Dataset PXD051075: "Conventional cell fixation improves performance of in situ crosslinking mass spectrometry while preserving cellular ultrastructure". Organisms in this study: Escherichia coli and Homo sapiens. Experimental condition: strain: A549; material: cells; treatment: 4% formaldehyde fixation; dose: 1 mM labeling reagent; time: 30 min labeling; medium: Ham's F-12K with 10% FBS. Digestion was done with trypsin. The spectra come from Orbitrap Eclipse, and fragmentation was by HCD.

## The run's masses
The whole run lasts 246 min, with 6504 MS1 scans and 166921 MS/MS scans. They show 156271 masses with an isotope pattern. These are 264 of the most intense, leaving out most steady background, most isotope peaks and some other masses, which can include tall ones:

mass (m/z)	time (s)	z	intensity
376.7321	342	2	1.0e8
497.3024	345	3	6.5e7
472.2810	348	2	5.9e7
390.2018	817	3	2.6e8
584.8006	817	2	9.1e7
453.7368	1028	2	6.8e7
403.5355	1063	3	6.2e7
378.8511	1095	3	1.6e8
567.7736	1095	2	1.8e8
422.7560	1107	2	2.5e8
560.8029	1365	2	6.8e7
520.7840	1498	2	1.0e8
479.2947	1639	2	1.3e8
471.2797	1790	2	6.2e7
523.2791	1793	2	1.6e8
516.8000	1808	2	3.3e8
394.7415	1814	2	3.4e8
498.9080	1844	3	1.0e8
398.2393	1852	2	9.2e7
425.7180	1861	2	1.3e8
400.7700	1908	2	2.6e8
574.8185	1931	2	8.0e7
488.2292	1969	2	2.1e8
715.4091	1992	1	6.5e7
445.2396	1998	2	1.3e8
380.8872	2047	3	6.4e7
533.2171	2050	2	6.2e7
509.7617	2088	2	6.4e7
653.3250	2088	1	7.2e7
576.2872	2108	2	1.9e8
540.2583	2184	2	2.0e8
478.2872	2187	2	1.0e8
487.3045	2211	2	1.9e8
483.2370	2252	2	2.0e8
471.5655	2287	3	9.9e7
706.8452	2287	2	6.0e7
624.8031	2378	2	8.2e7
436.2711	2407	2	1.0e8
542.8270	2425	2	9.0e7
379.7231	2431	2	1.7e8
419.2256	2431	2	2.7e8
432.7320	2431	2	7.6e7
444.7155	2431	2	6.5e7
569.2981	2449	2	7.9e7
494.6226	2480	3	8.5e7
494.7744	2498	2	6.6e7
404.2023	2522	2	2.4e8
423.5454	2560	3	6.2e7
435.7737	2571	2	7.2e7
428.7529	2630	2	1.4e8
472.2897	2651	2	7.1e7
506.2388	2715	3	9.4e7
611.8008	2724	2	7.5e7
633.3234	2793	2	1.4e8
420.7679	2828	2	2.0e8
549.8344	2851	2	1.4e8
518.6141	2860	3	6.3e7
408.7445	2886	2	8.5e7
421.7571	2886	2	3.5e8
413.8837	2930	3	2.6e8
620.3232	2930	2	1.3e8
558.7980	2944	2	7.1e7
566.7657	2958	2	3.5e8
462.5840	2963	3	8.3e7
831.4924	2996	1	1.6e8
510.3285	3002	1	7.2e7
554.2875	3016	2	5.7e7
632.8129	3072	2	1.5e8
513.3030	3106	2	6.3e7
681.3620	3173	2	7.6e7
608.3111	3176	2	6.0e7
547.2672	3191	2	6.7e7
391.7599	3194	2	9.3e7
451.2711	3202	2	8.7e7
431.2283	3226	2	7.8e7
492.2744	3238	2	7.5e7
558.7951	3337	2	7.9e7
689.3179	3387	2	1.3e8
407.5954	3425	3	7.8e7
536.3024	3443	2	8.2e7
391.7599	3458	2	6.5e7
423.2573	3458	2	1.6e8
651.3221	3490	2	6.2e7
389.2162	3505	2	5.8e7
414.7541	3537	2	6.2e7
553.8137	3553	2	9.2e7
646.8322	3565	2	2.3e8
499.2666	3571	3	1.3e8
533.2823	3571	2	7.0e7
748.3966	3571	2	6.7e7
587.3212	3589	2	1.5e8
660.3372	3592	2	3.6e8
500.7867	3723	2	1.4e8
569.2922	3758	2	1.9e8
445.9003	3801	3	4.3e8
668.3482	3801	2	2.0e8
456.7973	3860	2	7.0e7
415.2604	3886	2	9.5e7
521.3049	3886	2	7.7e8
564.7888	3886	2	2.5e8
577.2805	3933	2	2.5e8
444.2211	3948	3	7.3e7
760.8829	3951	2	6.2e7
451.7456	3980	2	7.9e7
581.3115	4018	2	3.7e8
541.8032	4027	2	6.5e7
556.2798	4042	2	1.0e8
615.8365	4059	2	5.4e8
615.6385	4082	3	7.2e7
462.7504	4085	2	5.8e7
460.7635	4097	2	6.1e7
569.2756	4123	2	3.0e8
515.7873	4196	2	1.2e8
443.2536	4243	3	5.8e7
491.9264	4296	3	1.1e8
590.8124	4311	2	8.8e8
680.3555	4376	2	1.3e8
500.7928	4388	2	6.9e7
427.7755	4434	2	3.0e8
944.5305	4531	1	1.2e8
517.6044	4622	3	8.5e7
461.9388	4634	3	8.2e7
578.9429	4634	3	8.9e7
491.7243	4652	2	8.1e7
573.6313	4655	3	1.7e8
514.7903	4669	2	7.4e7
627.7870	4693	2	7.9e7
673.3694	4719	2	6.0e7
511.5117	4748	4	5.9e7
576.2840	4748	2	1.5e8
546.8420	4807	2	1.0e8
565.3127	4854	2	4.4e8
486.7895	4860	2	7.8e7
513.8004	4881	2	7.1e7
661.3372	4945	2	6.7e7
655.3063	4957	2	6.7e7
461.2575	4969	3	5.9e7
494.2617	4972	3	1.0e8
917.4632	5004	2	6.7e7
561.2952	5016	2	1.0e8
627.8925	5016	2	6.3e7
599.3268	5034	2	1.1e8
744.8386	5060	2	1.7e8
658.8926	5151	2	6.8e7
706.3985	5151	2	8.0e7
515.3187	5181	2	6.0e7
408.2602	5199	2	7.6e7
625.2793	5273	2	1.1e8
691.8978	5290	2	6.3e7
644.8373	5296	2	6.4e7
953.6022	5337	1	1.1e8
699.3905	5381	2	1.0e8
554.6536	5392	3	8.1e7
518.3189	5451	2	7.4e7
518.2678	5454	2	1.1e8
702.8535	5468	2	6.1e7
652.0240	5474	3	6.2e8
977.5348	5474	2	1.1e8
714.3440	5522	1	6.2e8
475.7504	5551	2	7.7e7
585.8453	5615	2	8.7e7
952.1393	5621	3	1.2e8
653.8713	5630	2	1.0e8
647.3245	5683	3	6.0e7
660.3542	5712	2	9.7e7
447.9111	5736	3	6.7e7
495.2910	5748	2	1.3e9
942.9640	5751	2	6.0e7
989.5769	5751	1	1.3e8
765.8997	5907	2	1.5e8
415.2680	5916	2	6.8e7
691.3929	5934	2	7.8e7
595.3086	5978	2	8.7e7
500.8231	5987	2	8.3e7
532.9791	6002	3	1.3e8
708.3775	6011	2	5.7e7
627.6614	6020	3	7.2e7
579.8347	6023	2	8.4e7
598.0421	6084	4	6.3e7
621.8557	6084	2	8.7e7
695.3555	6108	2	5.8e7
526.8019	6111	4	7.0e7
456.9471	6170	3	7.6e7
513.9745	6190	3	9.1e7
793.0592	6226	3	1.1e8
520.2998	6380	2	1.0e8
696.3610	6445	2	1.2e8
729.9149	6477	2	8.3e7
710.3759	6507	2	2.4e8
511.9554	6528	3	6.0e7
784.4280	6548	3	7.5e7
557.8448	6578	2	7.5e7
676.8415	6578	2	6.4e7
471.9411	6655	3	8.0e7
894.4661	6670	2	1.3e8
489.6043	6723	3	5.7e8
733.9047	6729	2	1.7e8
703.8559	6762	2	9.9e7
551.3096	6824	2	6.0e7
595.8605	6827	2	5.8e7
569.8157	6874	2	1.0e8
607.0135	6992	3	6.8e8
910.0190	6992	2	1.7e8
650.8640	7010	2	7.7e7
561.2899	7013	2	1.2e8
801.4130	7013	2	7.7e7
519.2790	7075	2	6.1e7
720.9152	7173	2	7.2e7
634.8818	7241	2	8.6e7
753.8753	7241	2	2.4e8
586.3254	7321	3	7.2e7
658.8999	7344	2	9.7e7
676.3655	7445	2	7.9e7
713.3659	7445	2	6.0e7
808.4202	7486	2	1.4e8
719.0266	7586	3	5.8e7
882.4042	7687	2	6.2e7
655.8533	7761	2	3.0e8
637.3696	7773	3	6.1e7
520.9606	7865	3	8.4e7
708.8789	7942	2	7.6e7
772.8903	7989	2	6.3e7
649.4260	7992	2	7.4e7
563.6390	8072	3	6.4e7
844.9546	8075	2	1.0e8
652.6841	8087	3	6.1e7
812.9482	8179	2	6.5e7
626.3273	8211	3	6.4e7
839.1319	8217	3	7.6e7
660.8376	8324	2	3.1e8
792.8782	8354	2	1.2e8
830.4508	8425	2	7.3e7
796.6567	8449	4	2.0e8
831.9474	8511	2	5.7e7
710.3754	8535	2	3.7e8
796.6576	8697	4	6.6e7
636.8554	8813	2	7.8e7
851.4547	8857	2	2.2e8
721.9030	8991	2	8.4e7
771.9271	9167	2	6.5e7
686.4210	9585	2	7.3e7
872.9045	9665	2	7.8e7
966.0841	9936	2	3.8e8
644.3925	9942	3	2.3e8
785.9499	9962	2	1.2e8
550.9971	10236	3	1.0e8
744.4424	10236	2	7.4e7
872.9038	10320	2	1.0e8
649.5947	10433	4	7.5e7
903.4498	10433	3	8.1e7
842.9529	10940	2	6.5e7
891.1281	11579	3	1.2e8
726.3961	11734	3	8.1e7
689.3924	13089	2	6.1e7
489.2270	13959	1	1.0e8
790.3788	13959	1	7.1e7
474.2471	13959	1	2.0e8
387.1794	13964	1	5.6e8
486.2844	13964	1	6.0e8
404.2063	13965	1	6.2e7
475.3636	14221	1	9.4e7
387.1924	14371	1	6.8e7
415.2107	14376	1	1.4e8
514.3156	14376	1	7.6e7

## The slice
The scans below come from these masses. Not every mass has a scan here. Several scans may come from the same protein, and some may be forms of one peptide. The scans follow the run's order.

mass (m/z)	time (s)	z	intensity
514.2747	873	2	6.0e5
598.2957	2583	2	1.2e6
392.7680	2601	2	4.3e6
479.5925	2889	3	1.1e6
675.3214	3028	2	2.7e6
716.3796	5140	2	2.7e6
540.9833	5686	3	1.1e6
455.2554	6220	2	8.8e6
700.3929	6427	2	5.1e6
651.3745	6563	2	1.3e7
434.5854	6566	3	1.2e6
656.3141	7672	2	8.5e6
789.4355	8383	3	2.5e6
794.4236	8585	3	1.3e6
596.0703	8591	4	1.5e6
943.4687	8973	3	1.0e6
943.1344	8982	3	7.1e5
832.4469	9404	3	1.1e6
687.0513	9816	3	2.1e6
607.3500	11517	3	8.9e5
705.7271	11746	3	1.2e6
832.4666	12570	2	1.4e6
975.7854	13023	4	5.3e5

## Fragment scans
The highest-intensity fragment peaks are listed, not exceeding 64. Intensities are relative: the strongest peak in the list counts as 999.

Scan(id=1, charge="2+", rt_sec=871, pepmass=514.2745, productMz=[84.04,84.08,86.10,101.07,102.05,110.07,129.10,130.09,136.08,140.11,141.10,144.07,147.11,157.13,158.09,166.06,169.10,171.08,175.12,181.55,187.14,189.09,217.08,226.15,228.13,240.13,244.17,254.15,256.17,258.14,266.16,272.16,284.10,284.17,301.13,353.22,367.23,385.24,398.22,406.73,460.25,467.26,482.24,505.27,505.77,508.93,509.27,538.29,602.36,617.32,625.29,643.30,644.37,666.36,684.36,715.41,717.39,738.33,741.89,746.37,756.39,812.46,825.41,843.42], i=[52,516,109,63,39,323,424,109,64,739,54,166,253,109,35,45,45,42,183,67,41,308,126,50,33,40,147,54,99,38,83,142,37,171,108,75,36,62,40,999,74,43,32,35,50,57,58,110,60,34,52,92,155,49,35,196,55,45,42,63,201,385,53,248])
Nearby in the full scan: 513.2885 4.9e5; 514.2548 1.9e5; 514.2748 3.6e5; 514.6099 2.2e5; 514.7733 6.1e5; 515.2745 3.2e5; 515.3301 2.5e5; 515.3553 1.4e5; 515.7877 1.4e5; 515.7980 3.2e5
Peptide candidates:
#1 K(prop)SLETEHK, 90%
From: Dolichyl-diphosphooligosaccharide--protein glycosyltransferase subunit 1 (RPN1, P04843)
Fragment ions: {"imm(K-NH3)": 84.08, "y1-H2O": 129.10, "imm(H)": 110.07, "y1": 147.11, "y7": 843.42, "y6": 756.39, "y2": 284.17, "a2": 244.17, "b2": 272.16, "a1": 157.13, "y1-NH3": 130.09, "imm(L/I)": 86.10, "y5": 643.30, "y2-H2O": 266.16, "b3": 385.24, "b2-H2O": 254.15, "y7-H2O": 825.41, "y5-H2O": 625.29, "imm(E-H2O)": 84.04, "imm(E)": 102.05, "b3-H2O": 367.23, "p-H2O++": 505.27}

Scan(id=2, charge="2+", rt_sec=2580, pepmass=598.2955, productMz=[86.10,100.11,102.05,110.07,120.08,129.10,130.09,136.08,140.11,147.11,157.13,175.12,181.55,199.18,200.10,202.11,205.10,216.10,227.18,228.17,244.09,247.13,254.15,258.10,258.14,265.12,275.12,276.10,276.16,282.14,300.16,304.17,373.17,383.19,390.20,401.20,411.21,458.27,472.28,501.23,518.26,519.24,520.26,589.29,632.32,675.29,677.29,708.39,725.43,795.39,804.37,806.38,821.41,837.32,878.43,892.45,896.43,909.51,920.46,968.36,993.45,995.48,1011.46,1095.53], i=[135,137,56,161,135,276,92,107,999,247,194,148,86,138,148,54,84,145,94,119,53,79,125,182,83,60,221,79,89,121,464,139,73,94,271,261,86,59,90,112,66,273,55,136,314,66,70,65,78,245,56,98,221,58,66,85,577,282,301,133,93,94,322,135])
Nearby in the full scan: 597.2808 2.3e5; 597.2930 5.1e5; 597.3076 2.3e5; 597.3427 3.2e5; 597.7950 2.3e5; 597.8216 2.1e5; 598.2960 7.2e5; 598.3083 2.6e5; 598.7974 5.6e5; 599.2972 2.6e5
Peptide candidates:
#1 K(prop)DTYIENEK, 85%
From: Dolichyl-diphosphooligosaccharide--protein glycosyltransferase subunit 1 (RPN1, P04843)
Fragment ions: {"y7": 896.43, "b2": 300.16, "y8": 1011.46, "y5": 632.32, "y1-H2O": 129.10, "y4": 519.24, "y3": 390.20, "b3": 401.20, "y1": 147.11, "y6": 795.39, "a1": 157.13, "int EN-CO": 216.10, "p-H2O++": 589.29, "imm(L/I)": 86.10, "b2-H2O": 282.14, "y4-H2O": 501.23, "imm(Y)": 136.08, "b3-H2O": 383.19, "y8-H2O": 993.45, "y1-NH3": 130.09, "y2": 276.16, "y2-H2O": 258.14, "y3-NH3": 373.17, "y7-H2O": 878.43, "int TY": 265.12, "imm(E)": 102.05, "int EN": 244.09}

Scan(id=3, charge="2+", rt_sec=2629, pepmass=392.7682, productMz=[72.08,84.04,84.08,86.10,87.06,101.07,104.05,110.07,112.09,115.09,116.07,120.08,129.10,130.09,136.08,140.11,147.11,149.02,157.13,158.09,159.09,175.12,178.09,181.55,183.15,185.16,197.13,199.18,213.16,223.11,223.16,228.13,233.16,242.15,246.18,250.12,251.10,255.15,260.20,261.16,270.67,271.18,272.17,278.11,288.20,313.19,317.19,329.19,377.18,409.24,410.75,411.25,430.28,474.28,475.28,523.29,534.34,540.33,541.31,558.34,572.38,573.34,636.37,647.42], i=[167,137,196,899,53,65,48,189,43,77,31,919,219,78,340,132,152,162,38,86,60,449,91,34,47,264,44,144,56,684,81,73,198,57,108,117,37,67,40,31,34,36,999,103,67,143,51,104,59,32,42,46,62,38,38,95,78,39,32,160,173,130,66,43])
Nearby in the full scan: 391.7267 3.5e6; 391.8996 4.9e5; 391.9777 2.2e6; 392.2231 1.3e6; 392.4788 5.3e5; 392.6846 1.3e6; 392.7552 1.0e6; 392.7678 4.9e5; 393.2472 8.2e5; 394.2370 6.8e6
Peptide candidates: unknown

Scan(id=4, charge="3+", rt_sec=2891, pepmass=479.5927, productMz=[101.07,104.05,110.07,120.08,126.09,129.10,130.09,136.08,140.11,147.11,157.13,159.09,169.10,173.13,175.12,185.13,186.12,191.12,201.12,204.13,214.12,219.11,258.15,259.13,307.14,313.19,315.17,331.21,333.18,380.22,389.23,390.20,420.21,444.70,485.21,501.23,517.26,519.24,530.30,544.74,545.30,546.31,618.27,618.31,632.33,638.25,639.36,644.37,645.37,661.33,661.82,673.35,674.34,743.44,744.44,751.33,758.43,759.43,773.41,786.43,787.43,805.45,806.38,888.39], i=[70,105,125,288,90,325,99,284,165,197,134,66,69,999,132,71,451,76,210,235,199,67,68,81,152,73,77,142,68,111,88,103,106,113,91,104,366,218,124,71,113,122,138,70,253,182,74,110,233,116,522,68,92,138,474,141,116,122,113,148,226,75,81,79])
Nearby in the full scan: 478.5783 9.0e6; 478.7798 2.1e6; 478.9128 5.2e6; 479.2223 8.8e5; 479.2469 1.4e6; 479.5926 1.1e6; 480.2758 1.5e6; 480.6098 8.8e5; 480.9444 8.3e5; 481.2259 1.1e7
Peptide candidates:
#1 LKK(prop)DTYIENEK, 25%
#2 LK(prop)KDTYIENEK, 15%
These differ only in where the modification sits.
From: Dolichyl-diphosphooligosaccharide--protein glycosyltransferase subunit 1 (RPN1, P04843), if the peptide is right
Fragment ions, assuming the first: {"y1-H2O": 129.10, "imm(Y)": 136.08, "y5": 632.33, "b6-H2O": 787.43, "y4": 519.24, "y1": 147.11, "y4-H2O": 501.23, "y3": 390.20, "y1-NH3": 130.09, "b6": 805.45, "y2-H2O": 258.15}

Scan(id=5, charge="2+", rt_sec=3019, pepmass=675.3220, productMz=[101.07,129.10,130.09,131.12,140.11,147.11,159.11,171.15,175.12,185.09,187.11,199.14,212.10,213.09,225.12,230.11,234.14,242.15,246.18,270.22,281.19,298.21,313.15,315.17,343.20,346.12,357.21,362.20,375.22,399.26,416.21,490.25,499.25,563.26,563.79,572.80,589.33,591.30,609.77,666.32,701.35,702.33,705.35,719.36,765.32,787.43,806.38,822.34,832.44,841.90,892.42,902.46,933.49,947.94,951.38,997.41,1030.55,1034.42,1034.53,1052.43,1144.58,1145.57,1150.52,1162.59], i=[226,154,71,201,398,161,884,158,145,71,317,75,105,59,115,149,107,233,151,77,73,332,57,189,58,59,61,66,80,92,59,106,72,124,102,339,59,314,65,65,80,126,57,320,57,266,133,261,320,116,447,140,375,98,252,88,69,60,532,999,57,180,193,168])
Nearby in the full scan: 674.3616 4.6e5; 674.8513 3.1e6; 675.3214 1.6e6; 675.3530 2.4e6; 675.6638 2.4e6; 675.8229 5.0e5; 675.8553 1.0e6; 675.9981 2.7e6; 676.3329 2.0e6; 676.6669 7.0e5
Peptide candidates:
#1 LK(prop)TEGSDLC(cam)DR, 90%
From: Dolichyl-diphosphooligosaccharide--protein glycosyltransferase subunit 1 (RPN1, P04843)
Fragment ions: {"y9": 1052.43, "b2": 298.21, "y7": 822.34, "y8": 951.38, "y1": 175.12, "y4": 563.26, "b3": 399.26, "a2": 270.22, "b2-NH3": 281.19, "y10-H2O++": 609.77, "y9-H2O": 1034.42, "y6": 765.32}

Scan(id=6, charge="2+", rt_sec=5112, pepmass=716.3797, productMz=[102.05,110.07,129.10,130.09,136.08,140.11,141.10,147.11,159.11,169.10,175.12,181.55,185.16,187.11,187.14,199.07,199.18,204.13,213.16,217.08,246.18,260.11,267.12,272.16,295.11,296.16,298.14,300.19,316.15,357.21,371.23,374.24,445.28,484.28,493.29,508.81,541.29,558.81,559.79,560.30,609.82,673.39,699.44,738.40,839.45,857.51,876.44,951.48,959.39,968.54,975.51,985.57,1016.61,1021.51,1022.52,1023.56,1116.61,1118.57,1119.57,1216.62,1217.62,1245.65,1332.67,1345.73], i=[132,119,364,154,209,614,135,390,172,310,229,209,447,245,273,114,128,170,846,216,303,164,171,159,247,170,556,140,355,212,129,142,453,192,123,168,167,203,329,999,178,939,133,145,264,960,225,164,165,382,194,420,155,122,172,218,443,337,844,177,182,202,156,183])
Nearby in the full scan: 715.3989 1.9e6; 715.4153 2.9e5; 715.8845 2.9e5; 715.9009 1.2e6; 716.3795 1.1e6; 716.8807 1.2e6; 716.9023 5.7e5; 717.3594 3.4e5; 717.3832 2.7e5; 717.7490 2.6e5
Peptide candidates:
#1 VSEMQK(prop)LDAQVK, 90%
From: Dolichyl-diphosphooligosaccharide--protein glycosyltransferase subunit 1 (RPN1, P04843)
Fragment ions: {"y7": 857.51, "y6": 673.39, "b3-H2O": 298.14, "y4": 445.28, "y9": 1116.61, "y8": 985.57, "y1": 147.11, "y8-NH3": 968.54, "y1-H2O": 129.10, "b3": 316.15, "b2-H2O": 169.10, "y2": 246.18, "b2": 187.11, "int SE": 217.08, "y3-NH3": 357.21, "y9++": 558.81, "y10": 1245.65, "y8-H2O++": 484.28, "a2": 159.11, "int MQ": 260.11, "y11": 1332.67, "y1-NH3": 130.09, "y3": 374.24, "imm(E)": 102.05, "y8++": 493.29, "int SE-H2O": 199.07}

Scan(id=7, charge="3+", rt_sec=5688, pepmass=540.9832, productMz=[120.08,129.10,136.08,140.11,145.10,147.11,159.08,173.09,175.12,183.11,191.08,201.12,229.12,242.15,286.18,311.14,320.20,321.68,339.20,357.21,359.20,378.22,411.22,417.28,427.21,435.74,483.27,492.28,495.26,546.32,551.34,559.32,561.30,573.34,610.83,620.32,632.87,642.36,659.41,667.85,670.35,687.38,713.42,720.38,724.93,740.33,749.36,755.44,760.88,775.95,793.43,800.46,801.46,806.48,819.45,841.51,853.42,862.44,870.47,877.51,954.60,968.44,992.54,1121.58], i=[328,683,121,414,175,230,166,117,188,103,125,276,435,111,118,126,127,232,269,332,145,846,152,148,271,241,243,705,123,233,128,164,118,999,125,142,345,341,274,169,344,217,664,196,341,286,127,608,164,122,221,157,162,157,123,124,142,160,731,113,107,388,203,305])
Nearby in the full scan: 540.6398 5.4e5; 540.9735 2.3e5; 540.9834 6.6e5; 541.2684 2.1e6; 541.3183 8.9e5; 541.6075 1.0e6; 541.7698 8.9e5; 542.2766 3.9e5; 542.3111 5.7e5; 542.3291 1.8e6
Peptide candidates:
#1 ATK(prop)YFLKPEVLQK, 90%
From: Neutral cholesterol ester hydrolase 1 (NCEH1, Q6PIU2)
Fragment ions: {"y1-H2O": 129.10, "y6": 713.42, "y10++": 632.87, "y11++": 724.93, "b3": 357.21, "imm(F)": 120.08, "b3-H2O": 339.20, "y1": 147.11, "a2": 145.10, "y9++": 551.34, "y7": 841.51, "imm(Y)": 136.08, "b2": 173.09, "y8": 954.60}

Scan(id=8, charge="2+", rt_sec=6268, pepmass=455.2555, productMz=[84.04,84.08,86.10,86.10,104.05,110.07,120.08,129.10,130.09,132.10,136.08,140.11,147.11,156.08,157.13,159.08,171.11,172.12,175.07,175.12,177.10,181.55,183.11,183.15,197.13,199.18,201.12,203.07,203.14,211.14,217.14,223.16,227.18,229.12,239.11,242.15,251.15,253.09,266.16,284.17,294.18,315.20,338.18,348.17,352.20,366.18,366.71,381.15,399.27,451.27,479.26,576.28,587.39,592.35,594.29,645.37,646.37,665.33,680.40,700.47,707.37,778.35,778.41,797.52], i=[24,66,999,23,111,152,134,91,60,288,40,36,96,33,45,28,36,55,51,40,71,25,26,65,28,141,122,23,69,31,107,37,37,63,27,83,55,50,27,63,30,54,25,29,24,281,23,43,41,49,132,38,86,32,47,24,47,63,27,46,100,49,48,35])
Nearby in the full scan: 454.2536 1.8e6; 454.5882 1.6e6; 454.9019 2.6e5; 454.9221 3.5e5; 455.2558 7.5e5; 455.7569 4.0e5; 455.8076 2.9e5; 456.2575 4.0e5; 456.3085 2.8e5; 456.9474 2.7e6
Peptide candidates:
#1 IDHILDAL, 99%
From: Dolichyl-diphosphooligosaccharide--protein glycosyltransferase subunit 1 (RPN1, P04843)
Fragment ions: {"imm(L/I)": 86.10, "y1": 132.10, "b3": 366.18, "imm(H)": 110.07, "int IL-CO": 199.18, "b4": 479.26, "a2": 201.12, "b6": 707.37, "y2": 203.14, "b2": 229.12, "int HI": 251.15, "int DH": 253.09, "a4": 451.27, "b7": 778.41, "int HI-CO": 223.16, "int IL": 227.18, "b5": 592.35, "b3-H2O": 348.17, "a3": 338.18}

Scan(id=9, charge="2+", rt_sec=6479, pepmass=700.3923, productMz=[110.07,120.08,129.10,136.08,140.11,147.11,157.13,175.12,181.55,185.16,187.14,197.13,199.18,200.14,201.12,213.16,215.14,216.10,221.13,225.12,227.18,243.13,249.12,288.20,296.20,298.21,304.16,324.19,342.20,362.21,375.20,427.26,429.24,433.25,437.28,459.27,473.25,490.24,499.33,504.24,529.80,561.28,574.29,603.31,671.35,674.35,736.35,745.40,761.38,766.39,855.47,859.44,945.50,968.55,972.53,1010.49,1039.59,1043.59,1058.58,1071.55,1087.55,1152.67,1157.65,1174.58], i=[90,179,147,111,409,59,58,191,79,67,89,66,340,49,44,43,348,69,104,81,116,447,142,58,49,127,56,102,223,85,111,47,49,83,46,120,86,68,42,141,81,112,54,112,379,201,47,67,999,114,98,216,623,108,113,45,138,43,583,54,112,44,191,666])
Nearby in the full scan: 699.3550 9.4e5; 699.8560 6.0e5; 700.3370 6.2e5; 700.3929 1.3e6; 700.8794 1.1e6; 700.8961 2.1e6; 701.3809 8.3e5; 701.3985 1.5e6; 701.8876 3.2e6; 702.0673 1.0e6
Peptide candidates:
#1 ELVLK(prop)SAVEAER, 90%
From: Dolichyl-diphosphooligosaccharide--protein glycosyltransferase subunit 1 (RPN1, P04843)
Fragment ions: {"y7": 761.38, "y8": 945.50, "y9": 1058.58, "b2": 243.13, "a2": 215.14, "b3": 342.20, "y6": 674.35, "y10": 1157.65, "y1": 175.12, "y4": 504.24, "int LK(prop)": 298.21, "y5": 603.31, "y3": 375.20, "b3-H2O": 324.19, "y8++": 473.25, "b2-H2O": 225.12, "y9++": 529.80, "int LV-CO": 185.16, "y2": 304.16, "b4-H2O": 437.28, "int LV": 213.16}

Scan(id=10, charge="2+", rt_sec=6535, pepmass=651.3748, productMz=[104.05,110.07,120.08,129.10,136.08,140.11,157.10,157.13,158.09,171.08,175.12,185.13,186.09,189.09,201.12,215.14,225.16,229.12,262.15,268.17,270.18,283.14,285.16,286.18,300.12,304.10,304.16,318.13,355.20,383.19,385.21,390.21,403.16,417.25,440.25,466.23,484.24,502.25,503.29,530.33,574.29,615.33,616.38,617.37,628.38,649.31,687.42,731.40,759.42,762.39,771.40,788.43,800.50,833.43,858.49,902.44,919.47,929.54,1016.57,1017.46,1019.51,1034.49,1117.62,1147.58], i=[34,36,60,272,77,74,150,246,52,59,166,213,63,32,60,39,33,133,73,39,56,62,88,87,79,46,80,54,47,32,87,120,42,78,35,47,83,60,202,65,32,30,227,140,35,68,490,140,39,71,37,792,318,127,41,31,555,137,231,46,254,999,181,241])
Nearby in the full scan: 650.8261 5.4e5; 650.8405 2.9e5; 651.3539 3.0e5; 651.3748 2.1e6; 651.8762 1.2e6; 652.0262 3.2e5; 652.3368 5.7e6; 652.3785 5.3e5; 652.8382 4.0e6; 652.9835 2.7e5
Peptide candidates:
#1 ALTSEIALLQSR, 99%
From: Dolichyl-diphosphooligosaccharide--protein glycosyltransferase subunit 1 (RPN1, P04843)
Fragment ions: {"y6": 687.42, "y7": 800.50, "a2": 157.13, "y9": 1016.57, "y5": 616.38, "b2": 185.13, "y4": 503.29, "y10": 1117.62, "y1": 175.12, "y8": 929.54, "y3": 390.21, "b3": 286.18, "b5-H2O": 484.24, "int TSE-H2O": 300.12, "y2": 262.15, "b5": 502.25, "int TSE": 318.13, "y1-NH3": 158.09, "b4-H2O": 355.20, "b3-H2O": 268.17, "b6": 615.33}
Likely co-fragmented peptide: GVIDMGNSLIER, charge 2, m/z 652.34; its peaks: b2 157.10, b3 270.18, y2 304.16, b4 385.21, y3 417.25, y4 530.33, y6 731.40, y7 788.43, y8 919.47, y9 1034.49, y10 1147.58

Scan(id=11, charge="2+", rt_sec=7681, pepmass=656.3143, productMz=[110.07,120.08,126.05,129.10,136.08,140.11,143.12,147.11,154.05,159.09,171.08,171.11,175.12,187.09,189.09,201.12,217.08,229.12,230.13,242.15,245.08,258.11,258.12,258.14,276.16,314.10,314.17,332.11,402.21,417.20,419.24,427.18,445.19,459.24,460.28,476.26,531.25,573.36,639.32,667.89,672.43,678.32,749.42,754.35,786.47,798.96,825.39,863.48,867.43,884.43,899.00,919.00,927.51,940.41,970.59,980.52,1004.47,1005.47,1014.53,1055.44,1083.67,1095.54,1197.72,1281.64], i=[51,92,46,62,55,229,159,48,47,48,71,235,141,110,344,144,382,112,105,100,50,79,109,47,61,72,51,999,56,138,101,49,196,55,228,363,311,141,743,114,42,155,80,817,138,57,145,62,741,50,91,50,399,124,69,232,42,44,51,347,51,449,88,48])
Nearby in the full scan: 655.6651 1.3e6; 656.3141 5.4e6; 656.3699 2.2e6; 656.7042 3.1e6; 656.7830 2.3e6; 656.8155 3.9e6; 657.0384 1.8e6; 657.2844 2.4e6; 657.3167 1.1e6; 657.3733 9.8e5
Peptide candidates:
#1 SEDLLDYGPFR, 99%
From: Dolichyl-diphosphooligosaccharide--protein glycosyltransferase subunit 1 (RPN1, P04843)
Fragment ions: {"b3": 332.11, "y6": 754.35, "y5": 639.32, "y7": 867.43, "y9": 1095.54, "b2": 217.08, "y4": 476.26, "a2": 189.09, "y8": 980.52, "b4": 445.19, "int DL-CO": 201.12, "y1": 175.12, "a4": 417.20, "int DL": 229.12, "y3": 419.24, "imm(F)": 120.08, "b3-H2O": 314.10, "y3-NH3": 402.21, "y4-NH3": 459.24, "imm(Y)": 136.08, "int ED": 245.08, "b4-H2O": 427.18}
Likely co-fragmented peptide: AWDDFFPGSDR, charge 2, m/z 656.78; its peaks: b2 258.12, y5 531.25, y6 678.32, y7 825.39, y8 940.41, y9 1055.44

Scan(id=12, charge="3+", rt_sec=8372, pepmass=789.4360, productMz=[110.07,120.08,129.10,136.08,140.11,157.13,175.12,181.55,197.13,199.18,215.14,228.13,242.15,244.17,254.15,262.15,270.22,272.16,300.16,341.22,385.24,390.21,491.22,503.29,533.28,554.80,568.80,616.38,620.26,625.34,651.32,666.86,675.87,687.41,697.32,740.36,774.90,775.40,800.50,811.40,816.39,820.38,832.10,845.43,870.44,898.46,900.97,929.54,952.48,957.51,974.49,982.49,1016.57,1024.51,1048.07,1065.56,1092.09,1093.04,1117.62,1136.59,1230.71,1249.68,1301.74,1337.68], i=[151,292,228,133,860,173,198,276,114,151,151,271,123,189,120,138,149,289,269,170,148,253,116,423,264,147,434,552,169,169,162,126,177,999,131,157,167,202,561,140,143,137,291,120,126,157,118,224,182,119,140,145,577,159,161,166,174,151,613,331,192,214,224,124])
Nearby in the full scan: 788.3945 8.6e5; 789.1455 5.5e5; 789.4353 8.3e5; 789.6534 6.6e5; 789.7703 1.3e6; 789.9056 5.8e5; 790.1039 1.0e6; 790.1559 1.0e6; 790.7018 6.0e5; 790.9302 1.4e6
Relative to scan 10, the neutral mass is about 1064.55 Da heavier. Recurring here: that scan's y3, y4, y5, y6, y7, y8, y9 and y10. Moved by the same mass: that scan's b2 to 1249.68 (b10 here).
Peptide candidates:
#1 K(prop)SLETEHK(prop)ALTSEIALLQSR, 55%
#2 (prop)-KSLETEHK(prop)ALTSEIALLQSR, 30%
These differ only in where the modification sits.
From: Dolichyl-diphosphooligosaccharide--protein glycosyltransferase subunit 1 (RPN1, P04843)
Fragment ions, assuming the first: {"y6": 687.41, "y10": 1117.62, "y9": 1016.57, "y7": 800.50, "y5": 616.38, "b9++": 568.80, "y4": 503.29, "b9": 1136.59, "b2": 272.16, "b8++": 533.28, "y3": 390.21, "y8": 929.54, "y12": 1301.74, "b10": 1249.68, "b13-H2O++ 13C": 775.40, "y1": 175.12, "y11": 1230.71, "a2": 244.17, "b11++": 675.87, "a1": 157.13, "b10++": 625.34, "b13-H2O++": 774.90, "b8": 1065.56, "y18++": 1048.07, "int LT": 215.14, "imm(H)": 110.07, "b3": 385.24, "y2": 262.15, "b11-H2O++": 666.86, "int LQ": 242.15, "b2-H2O": 254.15, "int LT-H2O": 197.13}

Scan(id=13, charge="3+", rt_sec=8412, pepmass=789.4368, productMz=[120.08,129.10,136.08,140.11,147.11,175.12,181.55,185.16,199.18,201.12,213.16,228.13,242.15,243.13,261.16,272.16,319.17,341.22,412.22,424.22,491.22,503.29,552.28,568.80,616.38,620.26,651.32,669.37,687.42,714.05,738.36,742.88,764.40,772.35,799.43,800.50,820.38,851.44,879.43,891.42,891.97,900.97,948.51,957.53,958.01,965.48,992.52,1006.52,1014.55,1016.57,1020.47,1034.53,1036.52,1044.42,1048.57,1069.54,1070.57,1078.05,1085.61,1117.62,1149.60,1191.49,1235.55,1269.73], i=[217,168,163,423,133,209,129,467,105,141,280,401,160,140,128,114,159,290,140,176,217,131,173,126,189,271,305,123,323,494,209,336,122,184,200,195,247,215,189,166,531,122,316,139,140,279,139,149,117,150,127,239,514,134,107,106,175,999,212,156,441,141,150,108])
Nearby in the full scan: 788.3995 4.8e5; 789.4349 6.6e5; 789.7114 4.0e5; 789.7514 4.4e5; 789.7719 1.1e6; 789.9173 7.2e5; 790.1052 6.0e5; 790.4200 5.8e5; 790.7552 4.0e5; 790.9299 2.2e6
Peptide candidates:
#1 K(prop)SLETEHK(prop)ALTSEIALLQSR, 30%
From: Dolichyl-diphosphooligosaccharide--protein glycosyltransferase subunit 1 (RPN1, P04843), if the peptide is right
Fragment ions: {"y6": 687.42, "y1": 175.12, "y7": 800.50, "y5": 616.38, "y10": 1117.62, "y9": 1016.57, "y4": 503.29, "b9++": 568.80, "b2": 272.16}

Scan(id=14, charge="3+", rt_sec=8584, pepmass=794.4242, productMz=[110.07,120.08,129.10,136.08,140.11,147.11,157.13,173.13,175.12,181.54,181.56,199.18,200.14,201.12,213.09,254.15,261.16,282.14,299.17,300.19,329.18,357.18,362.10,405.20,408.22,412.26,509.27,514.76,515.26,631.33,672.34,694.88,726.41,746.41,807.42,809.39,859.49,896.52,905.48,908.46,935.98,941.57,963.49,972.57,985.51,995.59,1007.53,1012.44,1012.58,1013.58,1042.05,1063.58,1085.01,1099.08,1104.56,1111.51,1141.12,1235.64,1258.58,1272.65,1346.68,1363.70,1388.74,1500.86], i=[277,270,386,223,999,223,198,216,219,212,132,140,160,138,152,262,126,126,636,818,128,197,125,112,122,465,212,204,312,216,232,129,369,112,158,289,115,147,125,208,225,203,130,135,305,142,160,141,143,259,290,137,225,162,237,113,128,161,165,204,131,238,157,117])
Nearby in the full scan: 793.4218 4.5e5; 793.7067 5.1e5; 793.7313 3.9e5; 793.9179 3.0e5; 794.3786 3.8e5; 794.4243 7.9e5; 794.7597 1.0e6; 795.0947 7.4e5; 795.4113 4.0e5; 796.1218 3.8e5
Peptide candidates:
#1 K(prop)NLVEQHIQDIVVHYTFNK, 90%
From: Dolichyl-diphosphooligosaccharide--protein glycosyltransferase subunit 1 (RPN1, P04843)
Fragment ions: {"b2": 299.17, "b3": 412.26, "y1-H2O": 129.10, "y16++": 985.51, "y17++": 1042.05, "y6": 809.39, "imm(H)": 110.07, "imm(F)": 120.08, "y11": 1363.70, "y5": 672.34, "y15++": 935.98, "y1": 147.11, "imm(Y)": 136.08, "b10++": 631.33, "y4": 509.27, "y7": 908.46, "a1": 157.13, "int VEQ": 357.18, "y18++": 1099.08, "y10": 1235.64, "y8": 1007.53, "y13++": 807.42, "y11-NH3": 1346.68, "y2": 261.16, "b2-NH3": 282.14, "b7": 905.48, "y3": 408.22, "y6++": 405.20}

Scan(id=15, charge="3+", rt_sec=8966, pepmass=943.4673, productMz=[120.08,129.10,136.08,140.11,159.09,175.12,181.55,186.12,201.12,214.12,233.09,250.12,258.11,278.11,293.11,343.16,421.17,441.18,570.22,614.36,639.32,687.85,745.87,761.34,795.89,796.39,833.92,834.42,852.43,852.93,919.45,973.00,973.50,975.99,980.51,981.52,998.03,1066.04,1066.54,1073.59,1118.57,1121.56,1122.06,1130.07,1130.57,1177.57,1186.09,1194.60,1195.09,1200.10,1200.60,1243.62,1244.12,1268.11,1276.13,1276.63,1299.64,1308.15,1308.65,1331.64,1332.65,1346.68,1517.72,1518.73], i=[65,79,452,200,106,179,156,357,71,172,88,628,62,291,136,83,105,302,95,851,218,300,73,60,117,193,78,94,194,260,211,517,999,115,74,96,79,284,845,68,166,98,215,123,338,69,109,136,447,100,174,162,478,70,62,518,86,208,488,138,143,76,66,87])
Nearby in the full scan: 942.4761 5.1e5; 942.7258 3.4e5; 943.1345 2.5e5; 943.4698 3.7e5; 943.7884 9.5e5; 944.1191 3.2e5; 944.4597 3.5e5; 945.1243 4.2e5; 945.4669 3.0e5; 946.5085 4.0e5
Peptide candidates:
#1 NVESYTK(cam)LGNPTRSEDLLDYGPFR, 30%
From: Dolichyl-diphosphooligosaccharide--protein glycosyltransferase subunit 1 (RPN1, P04843), if the peptide is right
Fragment ions: {"y22++ 13C": 1308.65, "imm(Y)": 136.08, "a2": 186.12, "y5": 639.32, "y22++": 1308.15, "y1": 175.12, "y20++ 13C": 1200.60, "b2": 214.12, "y19++": 1118.57, "y21++": 1243.62, "y20++": 1200.10, "y22-NH3++": 1299.64, "b3": 343.16, "y8": 980.51, "imm(F)": 120.08}

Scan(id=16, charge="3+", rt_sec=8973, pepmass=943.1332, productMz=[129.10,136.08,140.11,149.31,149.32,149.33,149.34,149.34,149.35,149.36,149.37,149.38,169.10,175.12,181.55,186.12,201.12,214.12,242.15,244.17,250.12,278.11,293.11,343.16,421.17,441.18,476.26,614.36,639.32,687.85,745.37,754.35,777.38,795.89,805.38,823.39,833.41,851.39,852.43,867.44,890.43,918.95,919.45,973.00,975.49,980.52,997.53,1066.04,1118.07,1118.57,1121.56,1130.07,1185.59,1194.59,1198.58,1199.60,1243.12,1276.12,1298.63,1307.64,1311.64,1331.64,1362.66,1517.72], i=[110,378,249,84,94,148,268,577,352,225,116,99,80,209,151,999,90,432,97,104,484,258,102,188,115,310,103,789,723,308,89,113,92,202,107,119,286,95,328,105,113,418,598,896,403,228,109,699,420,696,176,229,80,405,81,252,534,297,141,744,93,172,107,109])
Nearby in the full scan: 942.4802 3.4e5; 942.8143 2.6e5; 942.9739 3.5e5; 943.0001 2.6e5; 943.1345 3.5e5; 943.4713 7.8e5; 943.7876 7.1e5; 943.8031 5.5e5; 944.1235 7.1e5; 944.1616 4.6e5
Compared with scan 11, this peptide measures about 1515.76 Da heavier. Shared peaks include scan 11's y1, y4, y5, y6, y7 and y8.
Peptide candidates:
#1 NVESYTK(prop)LGNPTRSEDLLDYGPFR, 90%
From: Dolichyl-diphosphooligosaccharide--protein glycosyltransferase subunit 1 (RPN1, P04843)
Fragment ions: {"a2": 186.12, "y22++": 1307.64, "y5": 639.32, "y19++ 13C": 1118.57, "y16++ 13C": 919.45, "y21++": 1243.12, "b2": 214.12, "y19++": 1118.07, "y16++": 918.95, "y17++": 975.49, "imm(Y)": 136.08, "y14++": 833.41, "y20++": 1199.60, "y8": 980.52, "y1": 175.12, "b3": 343.16, "y22-H2O++": 1298.63, "y15++": 890.43, "y6": 754.35, "y7": 867.44, "y4": 476.26}

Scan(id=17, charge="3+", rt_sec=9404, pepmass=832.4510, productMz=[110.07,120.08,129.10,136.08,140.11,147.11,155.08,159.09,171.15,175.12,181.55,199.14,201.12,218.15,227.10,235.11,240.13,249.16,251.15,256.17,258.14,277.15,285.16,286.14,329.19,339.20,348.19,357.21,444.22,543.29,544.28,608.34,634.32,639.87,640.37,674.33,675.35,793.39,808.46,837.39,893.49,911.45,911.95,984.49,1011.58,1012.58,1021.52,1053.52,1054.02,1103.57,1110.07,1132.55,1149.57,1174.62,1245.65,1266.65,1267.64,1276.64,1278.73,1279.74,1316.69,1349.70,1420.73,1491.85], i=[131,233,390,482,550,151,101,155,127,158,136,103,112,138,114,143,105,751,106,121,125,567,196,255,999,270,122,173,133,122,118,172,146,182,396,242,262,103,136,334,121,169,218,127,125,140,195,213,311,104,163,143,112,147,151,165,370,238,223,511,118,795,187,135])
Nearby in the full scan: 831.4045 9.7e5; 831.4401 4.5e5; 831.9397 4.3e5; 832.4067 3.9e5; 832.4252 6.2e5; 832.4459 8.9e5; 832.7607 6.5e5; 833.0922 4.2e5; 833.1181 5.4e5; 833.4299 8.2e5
Peptide candidates:
#1 ATK(prop)YFLKPEVLQK(prop)YMVDPGR, 40%
From: Neutral cholesterol ester hydrolase 1 (NCEH1, Q6PIU2), if the peptide is right
Fragment ions: {"y3": 329.19, "imm(Y)": 136.08, "y7": 837.39, "b3-H2O": 339.20, "y6": 674.33, "imm(F)": 120.08, "y8": 1021.52, "b3": 357.21, "b10-H2O++": 608.34, "y1": 175.12, "y9-NH3": 1132.55, "y4": 444.22, "y5": 543.29, "y9": 1149.57, "b2-H2O": 155.08}

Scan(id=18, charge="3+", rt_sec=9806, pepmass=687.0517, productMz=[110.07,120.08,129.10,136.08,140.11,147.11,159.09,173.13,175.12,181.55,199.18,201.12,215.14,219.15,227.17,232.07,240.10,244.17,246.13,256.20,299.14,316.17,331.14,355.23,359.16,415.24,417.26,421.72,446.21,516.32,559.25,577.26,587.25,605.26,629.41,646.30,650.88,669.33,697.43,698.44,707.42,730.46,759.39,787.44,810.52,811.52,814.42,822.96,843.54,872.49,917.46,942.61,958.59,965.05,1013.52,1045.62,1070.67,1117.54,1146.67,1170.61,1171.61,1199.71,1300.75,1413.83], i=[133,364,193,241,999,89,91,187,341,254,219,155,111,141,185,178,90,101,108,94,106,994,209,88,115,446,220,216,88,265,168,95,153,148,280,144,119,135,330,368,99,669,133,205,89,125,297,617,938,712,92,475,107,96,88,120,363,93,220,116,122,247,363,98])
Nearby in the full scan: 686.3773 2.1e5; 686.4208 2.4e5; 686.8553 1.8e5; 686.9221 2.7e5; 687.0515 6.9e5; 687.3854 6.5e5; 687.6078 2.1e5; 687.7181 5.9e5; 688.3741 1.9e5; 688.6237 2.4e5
Peptide candidates:
#1 MK(prop)VAC(cam)ITEQVLTLVNKR, 90%
From: Dolichyl-diphosphooligosaccharide--protein glycosyltransferase subunit 1 (RPN1, P04843)
Fragment ions: {"b2": 316.17, "y7": 843.54, "y15++": 872.49, "y6": 730.46, "y14++": 822.96, "y8": 942.61, "b3": 415.24, "y9": 1070.67, "y11": 1300.75, "y1": 175.12, "y5": 629.41, "y4": 516.32, "y10": 1199.71, "y3": 417.26, "b7-H2O++": 421.72, "int VAC(cam)": 331.14, "y13++": 787.44, "int AC(cam)": 232.07, "b5": 646.30, "b6": 759.39, "y11++": 650.88, "int TEQ": 359.16, "int IT": 215.14, "b2-NH3": 299.14, "y12++": 707.42, "y12": 1413.83, "b9": 1117.54, "int AC(cam)IT": 446.21, "int K(prop)VA": 355.23}

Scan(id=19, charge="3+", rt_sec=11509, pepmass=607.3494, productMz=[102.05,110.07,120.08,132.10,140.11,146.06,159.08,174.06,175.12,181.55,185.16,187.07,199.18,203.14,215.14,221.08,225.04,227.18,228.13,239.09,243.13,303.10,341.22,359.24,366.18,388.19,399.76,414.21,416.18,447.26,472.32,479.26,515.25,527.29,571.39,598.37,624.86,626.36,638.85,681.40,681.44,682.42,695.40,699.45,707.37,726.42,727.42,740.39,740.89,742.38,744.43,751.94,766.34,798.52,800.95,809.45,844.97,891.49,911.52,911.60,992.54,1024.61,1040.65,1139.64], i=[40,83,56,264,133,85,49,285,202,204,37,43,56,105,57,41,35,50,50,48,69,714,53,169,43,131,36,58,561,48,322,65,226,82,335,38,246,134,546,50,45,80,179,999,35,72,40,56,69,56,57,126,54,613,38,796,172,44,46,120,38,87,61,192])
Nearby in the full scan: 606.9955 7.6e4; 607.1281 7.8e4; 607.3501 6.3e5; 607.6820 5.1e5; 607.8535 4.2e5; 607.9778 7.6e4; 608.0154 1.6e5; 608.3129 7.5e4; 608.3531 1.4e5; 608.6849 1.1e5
Relative to scan 8, this peptide measures about 910.53 Da heavier. Recurring here: that scan's y1 and y2. Shifted by that mass: that scan's b2 to 1139.64 (b9 here).
Peptide candidates:
#1 RQELVTK(prop)IDHILDAL, 90%
From: Dolichyl-diphosphooligosaccharide--protein glycosyltransferase subunit 1 (RPN1, P04843)
Fragment ions: {"b13++": 809.45, "b10++": 638.85, "y1": 132.10, "b9": 1139.64, "b11++": 695.40, "b14++": 844.97, "b5": 626.36, "b12++": 751.94, "y2": 203.14, "b8": 1024.61, "imm(H)": 110.07, "b4": 527.29, "int IDHI": 479.26, "b3": 414.21, "y6": 681.40, "b7-H2O++": 447.26, "b7": 911.52, "y8-H2O": 891.49, "int IDH": 366.18, "imm(E)": 102.05, "b6": 727.42, "a5": 598.37}

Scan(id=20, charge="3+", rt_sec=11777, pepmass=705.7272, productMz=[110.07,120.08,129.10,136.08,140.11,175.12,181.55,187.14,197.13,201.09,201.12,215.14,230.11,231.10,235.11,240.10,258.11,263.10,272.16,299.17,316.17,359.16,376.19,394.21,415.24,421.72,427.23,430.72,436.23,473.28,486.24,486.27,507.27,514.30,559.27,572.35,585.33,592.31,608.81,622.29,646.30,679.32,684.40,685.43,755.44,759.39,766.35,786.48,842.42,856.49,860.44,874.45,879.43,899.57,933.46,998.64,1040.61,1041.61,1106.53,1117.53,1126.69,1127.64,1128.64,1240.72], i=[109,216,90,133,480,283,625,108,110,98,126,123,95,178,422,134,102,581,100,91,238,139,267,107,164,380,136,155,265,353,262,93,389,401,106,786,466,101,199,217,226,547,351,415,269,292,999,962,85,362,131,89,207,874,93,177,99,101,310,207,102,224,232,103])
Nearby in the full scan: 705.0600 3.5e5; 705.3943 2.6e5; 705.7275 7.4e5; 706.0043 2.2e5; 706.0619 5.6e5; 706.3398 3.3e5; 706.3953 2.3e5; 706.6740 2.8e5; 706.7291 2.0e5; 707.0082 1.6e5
Against scan 18, the neutral mass is about 56.03 Da heavier. Recurring here: scan 18's b2, b3, b5, b6, b9 and y1. Moved by the same mass: scan 18's y3 to 473.28, y4 to 572.35, y5 to 685.43, y6 to 786.48, y7 to 899.57.
Peptide candidates:
#1 MK(prop)VAC(cam)ITEQVLTLVNK(prop)R, 70%
From: Dolichyl-diphosphooligosaccharide--protein glycosyltransferase subunit 1 (RPN1, P04843), if the peptide is right
Fragment ions: {"y6": 786.48, "y7": 899.57, "y4": 572.35, "y5": 685.43, "b7-H2O++": 421.72, "y3": 473.28, "b6": 759.39, "y1": 175.12, "b8-H2O++": 486.24, "b2": 316.17, "b5": 646.30, "b9": 1117.53, "b10++": 608.81, "y8": 998.64, "b3": 415.24, "b7++": 430.72, "int TEQ": 359.16, "b7": 860.44, "b9++": 559.27, "y9": 1126.69, "b4": 486.27, "b7-H2O": 842.42}

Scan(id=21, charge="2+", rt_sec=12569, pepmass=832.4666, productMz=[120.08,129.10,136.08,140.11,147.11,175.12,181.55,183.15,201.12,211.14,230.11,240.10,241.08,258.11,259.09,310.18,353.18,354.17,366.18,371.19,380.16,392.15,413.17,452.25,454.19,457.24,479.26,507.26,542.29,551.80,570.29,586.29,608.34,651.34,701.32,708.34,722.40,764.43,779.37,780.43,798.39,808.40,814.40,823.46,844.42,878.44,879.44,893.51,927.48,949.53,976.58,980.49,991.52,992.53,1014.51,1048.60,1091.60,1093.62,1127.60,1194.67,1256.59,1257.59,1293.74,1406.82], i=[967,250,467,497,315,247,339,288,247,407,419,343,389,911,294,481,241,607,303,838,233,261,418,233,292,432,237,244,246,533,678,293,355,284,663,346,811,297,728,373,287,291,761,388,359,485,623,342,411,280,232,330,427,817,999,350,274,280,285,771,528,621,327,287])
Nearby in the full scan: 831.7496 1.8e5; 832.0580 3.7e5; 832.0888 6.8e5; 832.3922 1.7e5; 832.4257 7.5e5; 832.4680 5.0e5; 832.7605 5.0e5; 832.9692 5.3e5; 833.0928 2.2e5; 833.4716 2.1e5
Peptide candidates:
#1 QELVTK(prop)IDHILDAL, 40%
From: Dolichyl-diphosphooligosaccharide--protein glycosyltransferase subunit 1 (RPN1, P04843), if the peptide is right
Fragment ions: {"b2": 258.11, "b3": 371.19, "b12-H2O++": 722.40, "y10": 1194.67, "b3-NH3": 354.17, "b9-H2O++": 551.80, "a2": 230.11, "b2-NH3": 241.08, "p-H2O++": 823.46, "b10-H2O++": 608.34, "b2-H2O": 240.10, "y11": 1293.74, "int IDH": 366.18, "y12": 1406.82, "y9": 1093.62, "b3-H2O": 353.18, "int IDHI": 479.26, "b4-H2O": 452.25}

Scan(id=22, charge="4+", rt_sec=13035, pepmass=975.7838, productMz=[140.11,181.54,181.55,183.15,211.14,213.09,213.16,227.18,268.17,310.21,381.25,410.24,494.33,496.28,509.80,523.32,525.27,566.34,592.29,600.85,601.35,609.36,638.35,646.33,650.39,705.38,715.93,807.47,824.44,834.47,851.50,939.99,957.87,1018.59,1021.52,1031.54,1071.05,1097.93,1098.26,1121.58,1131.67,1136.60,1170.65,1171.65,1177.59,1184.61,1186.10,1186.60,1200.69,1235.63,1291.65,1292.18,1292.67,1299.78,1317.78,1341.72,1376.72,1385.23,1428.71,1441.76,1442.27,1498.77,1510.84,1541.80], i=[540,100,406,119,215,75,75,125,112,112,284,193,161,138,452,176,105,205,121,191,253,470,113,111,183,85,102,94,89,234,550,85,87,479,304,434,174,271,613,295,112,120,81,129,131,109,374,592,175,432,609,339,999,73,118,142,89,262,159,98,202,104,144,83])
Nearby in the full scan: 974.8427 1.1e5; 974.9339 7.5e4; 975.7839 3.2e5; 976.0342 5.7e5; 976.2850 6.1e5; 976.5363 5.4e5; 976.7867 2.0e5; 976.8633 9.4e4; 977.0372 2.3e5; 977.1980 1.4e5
Peptide candidates:
#1 LPVALDPGAK(prop)ISVIVETVYTHVLHPYPTQITQSEK, 90%
From: Dolichyl-diphosphooligosaccharide--protein glycosyltransferase subunit 1 (RPN1, P04843)
Fragment ions: {"y22++ 13C": 1292.67, "y29+++ 13C": 1098.26, "y11": 1291.65, "y20++ 13C": 1186.60, "b10": 1018.59, "b6": 609.36, "b10++": 509.80, "y9": 1031.54, "y21++": 1235.63, "y20++": 1186.10, "y22++": 1292.18, "y17++": 1021.52, "y19++": 1121.58, "b4": 381.25, "y29+++": 1097.93, "y24++": 1385.23, "b12-H2O++ 13C": 601.35, "b9": 834.47, "b2": 211.14, "b11++": 566.34, "y25++ 13C": 1442.27, "int PGAK(prop)": 410.24, "b12-H2O++": 600.85, "b13-H2O++": 650.39, "int PGAK(prop)I": 523.32, "b12-H2O": 1200.69, "y18++": 1071.05, "b5": 494.33, "y12": 1428.71, "y23++": 1341.72, "int PVALD": 496.28, "b22-NH3++": 1171.65, "y5": 592.29, "a2": 183.15, "b13": 1317.78, "b3": 310.21, "b11": 1131.67, "int PVA": 268.17, "y11++": 646.33, "b14++": 715.93, "y25++": 1441.76, "y24-NH3++": 1376.72, "y6": 705.38, "y16++": 939.99, "y13": 1541.80, "int VI": 213.16, "int DP": 213.09, "b13-H2O": 1299.78}

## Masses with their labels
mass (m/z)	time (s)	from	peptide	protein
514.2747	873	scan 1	K(prop)SLETEHK	RPN1
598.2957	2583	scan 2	K(prop)DTYIENEK	RPN1
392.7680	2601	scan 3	not assigned	-
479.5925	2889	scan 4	LKK(prop)DTYIENEK (only a guess)	RPN1, if the peptide is right
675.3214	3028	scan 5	LK(prop)TEGSDLC(cam)DR	RPN1
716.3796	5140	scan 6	VSEMQK(prop)LDAQVK	RPN1
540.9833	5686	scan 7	ATK(prop)YFLKPEVLQK	NCEH1
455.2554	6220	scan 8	IDHILDAL	RPN1
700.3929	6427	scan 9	ELVLK(prop)SAVEAER	RPN1
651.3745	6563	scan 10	ALTSEIALLQSR	RPN1
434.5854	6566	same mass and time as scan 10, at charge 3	ALTSEIALLQSR	RPN1
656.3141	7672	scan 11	SEDLLDYGPFR	RPN1
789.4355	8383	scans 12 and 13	K(prop)SLETEHK(prop)ALTSEIALLQSR (site uncertain)	RPN1
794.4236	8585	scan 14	K(prop)NLVEQHIQDIVVHYTFNK	RPN1
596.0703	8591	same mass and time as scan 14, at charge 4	K(prop)NLVEQHIQDIVVHYTFNK	RPN1
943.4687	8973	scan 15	NVESYTK(cam)LGNPTRSEDLLDYGPFR (only a guess)	RPN1, if the peptide is right
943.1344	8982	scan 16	NVESYTK(prop)LGNPTRSEDLLDYGPFR	RPN1
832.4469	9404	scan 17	ATK(prop)YFLKPEVLQK(prop)YMVDPGR (only a guess)	NCEH1, if the peptide is right
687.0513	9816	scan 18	MK(prop)VAC(cam)ITEQVLTLVNKR	RPN1
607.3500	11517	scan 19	RQELVTK(prop)IDHILDAL	RPN1
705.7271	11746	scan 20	MK(prop)VAC(cam)ITEQVLTLVNK(prop)R (uncertain)	RPN1, if the peptide is right
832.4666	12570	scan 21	QELVTK(prop)IDHILDAL (only a guess)	RPN1, if the peptide is right
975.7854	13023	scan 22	LPVALDPGAK(prop)ISVIVETVYTHVLHPYPTQITQSEK	RPN1

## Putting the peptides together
- Scans 1, 2, 5, 6, 8, 9, 10, 11, 12, 14, 16, 18, 19 and 22: 14 peptides of Dolichyl-diphosphooligosaccharide--protein glycosyltransferase subunit 1 (RPN1, P04843). These scans cover residues 117-151, 181-204, 414-432, 473-489, 517-571, 579-587 and 593-607 of its 607 residues. Scans 4, 13, 15, 20 and 21 may belong here too.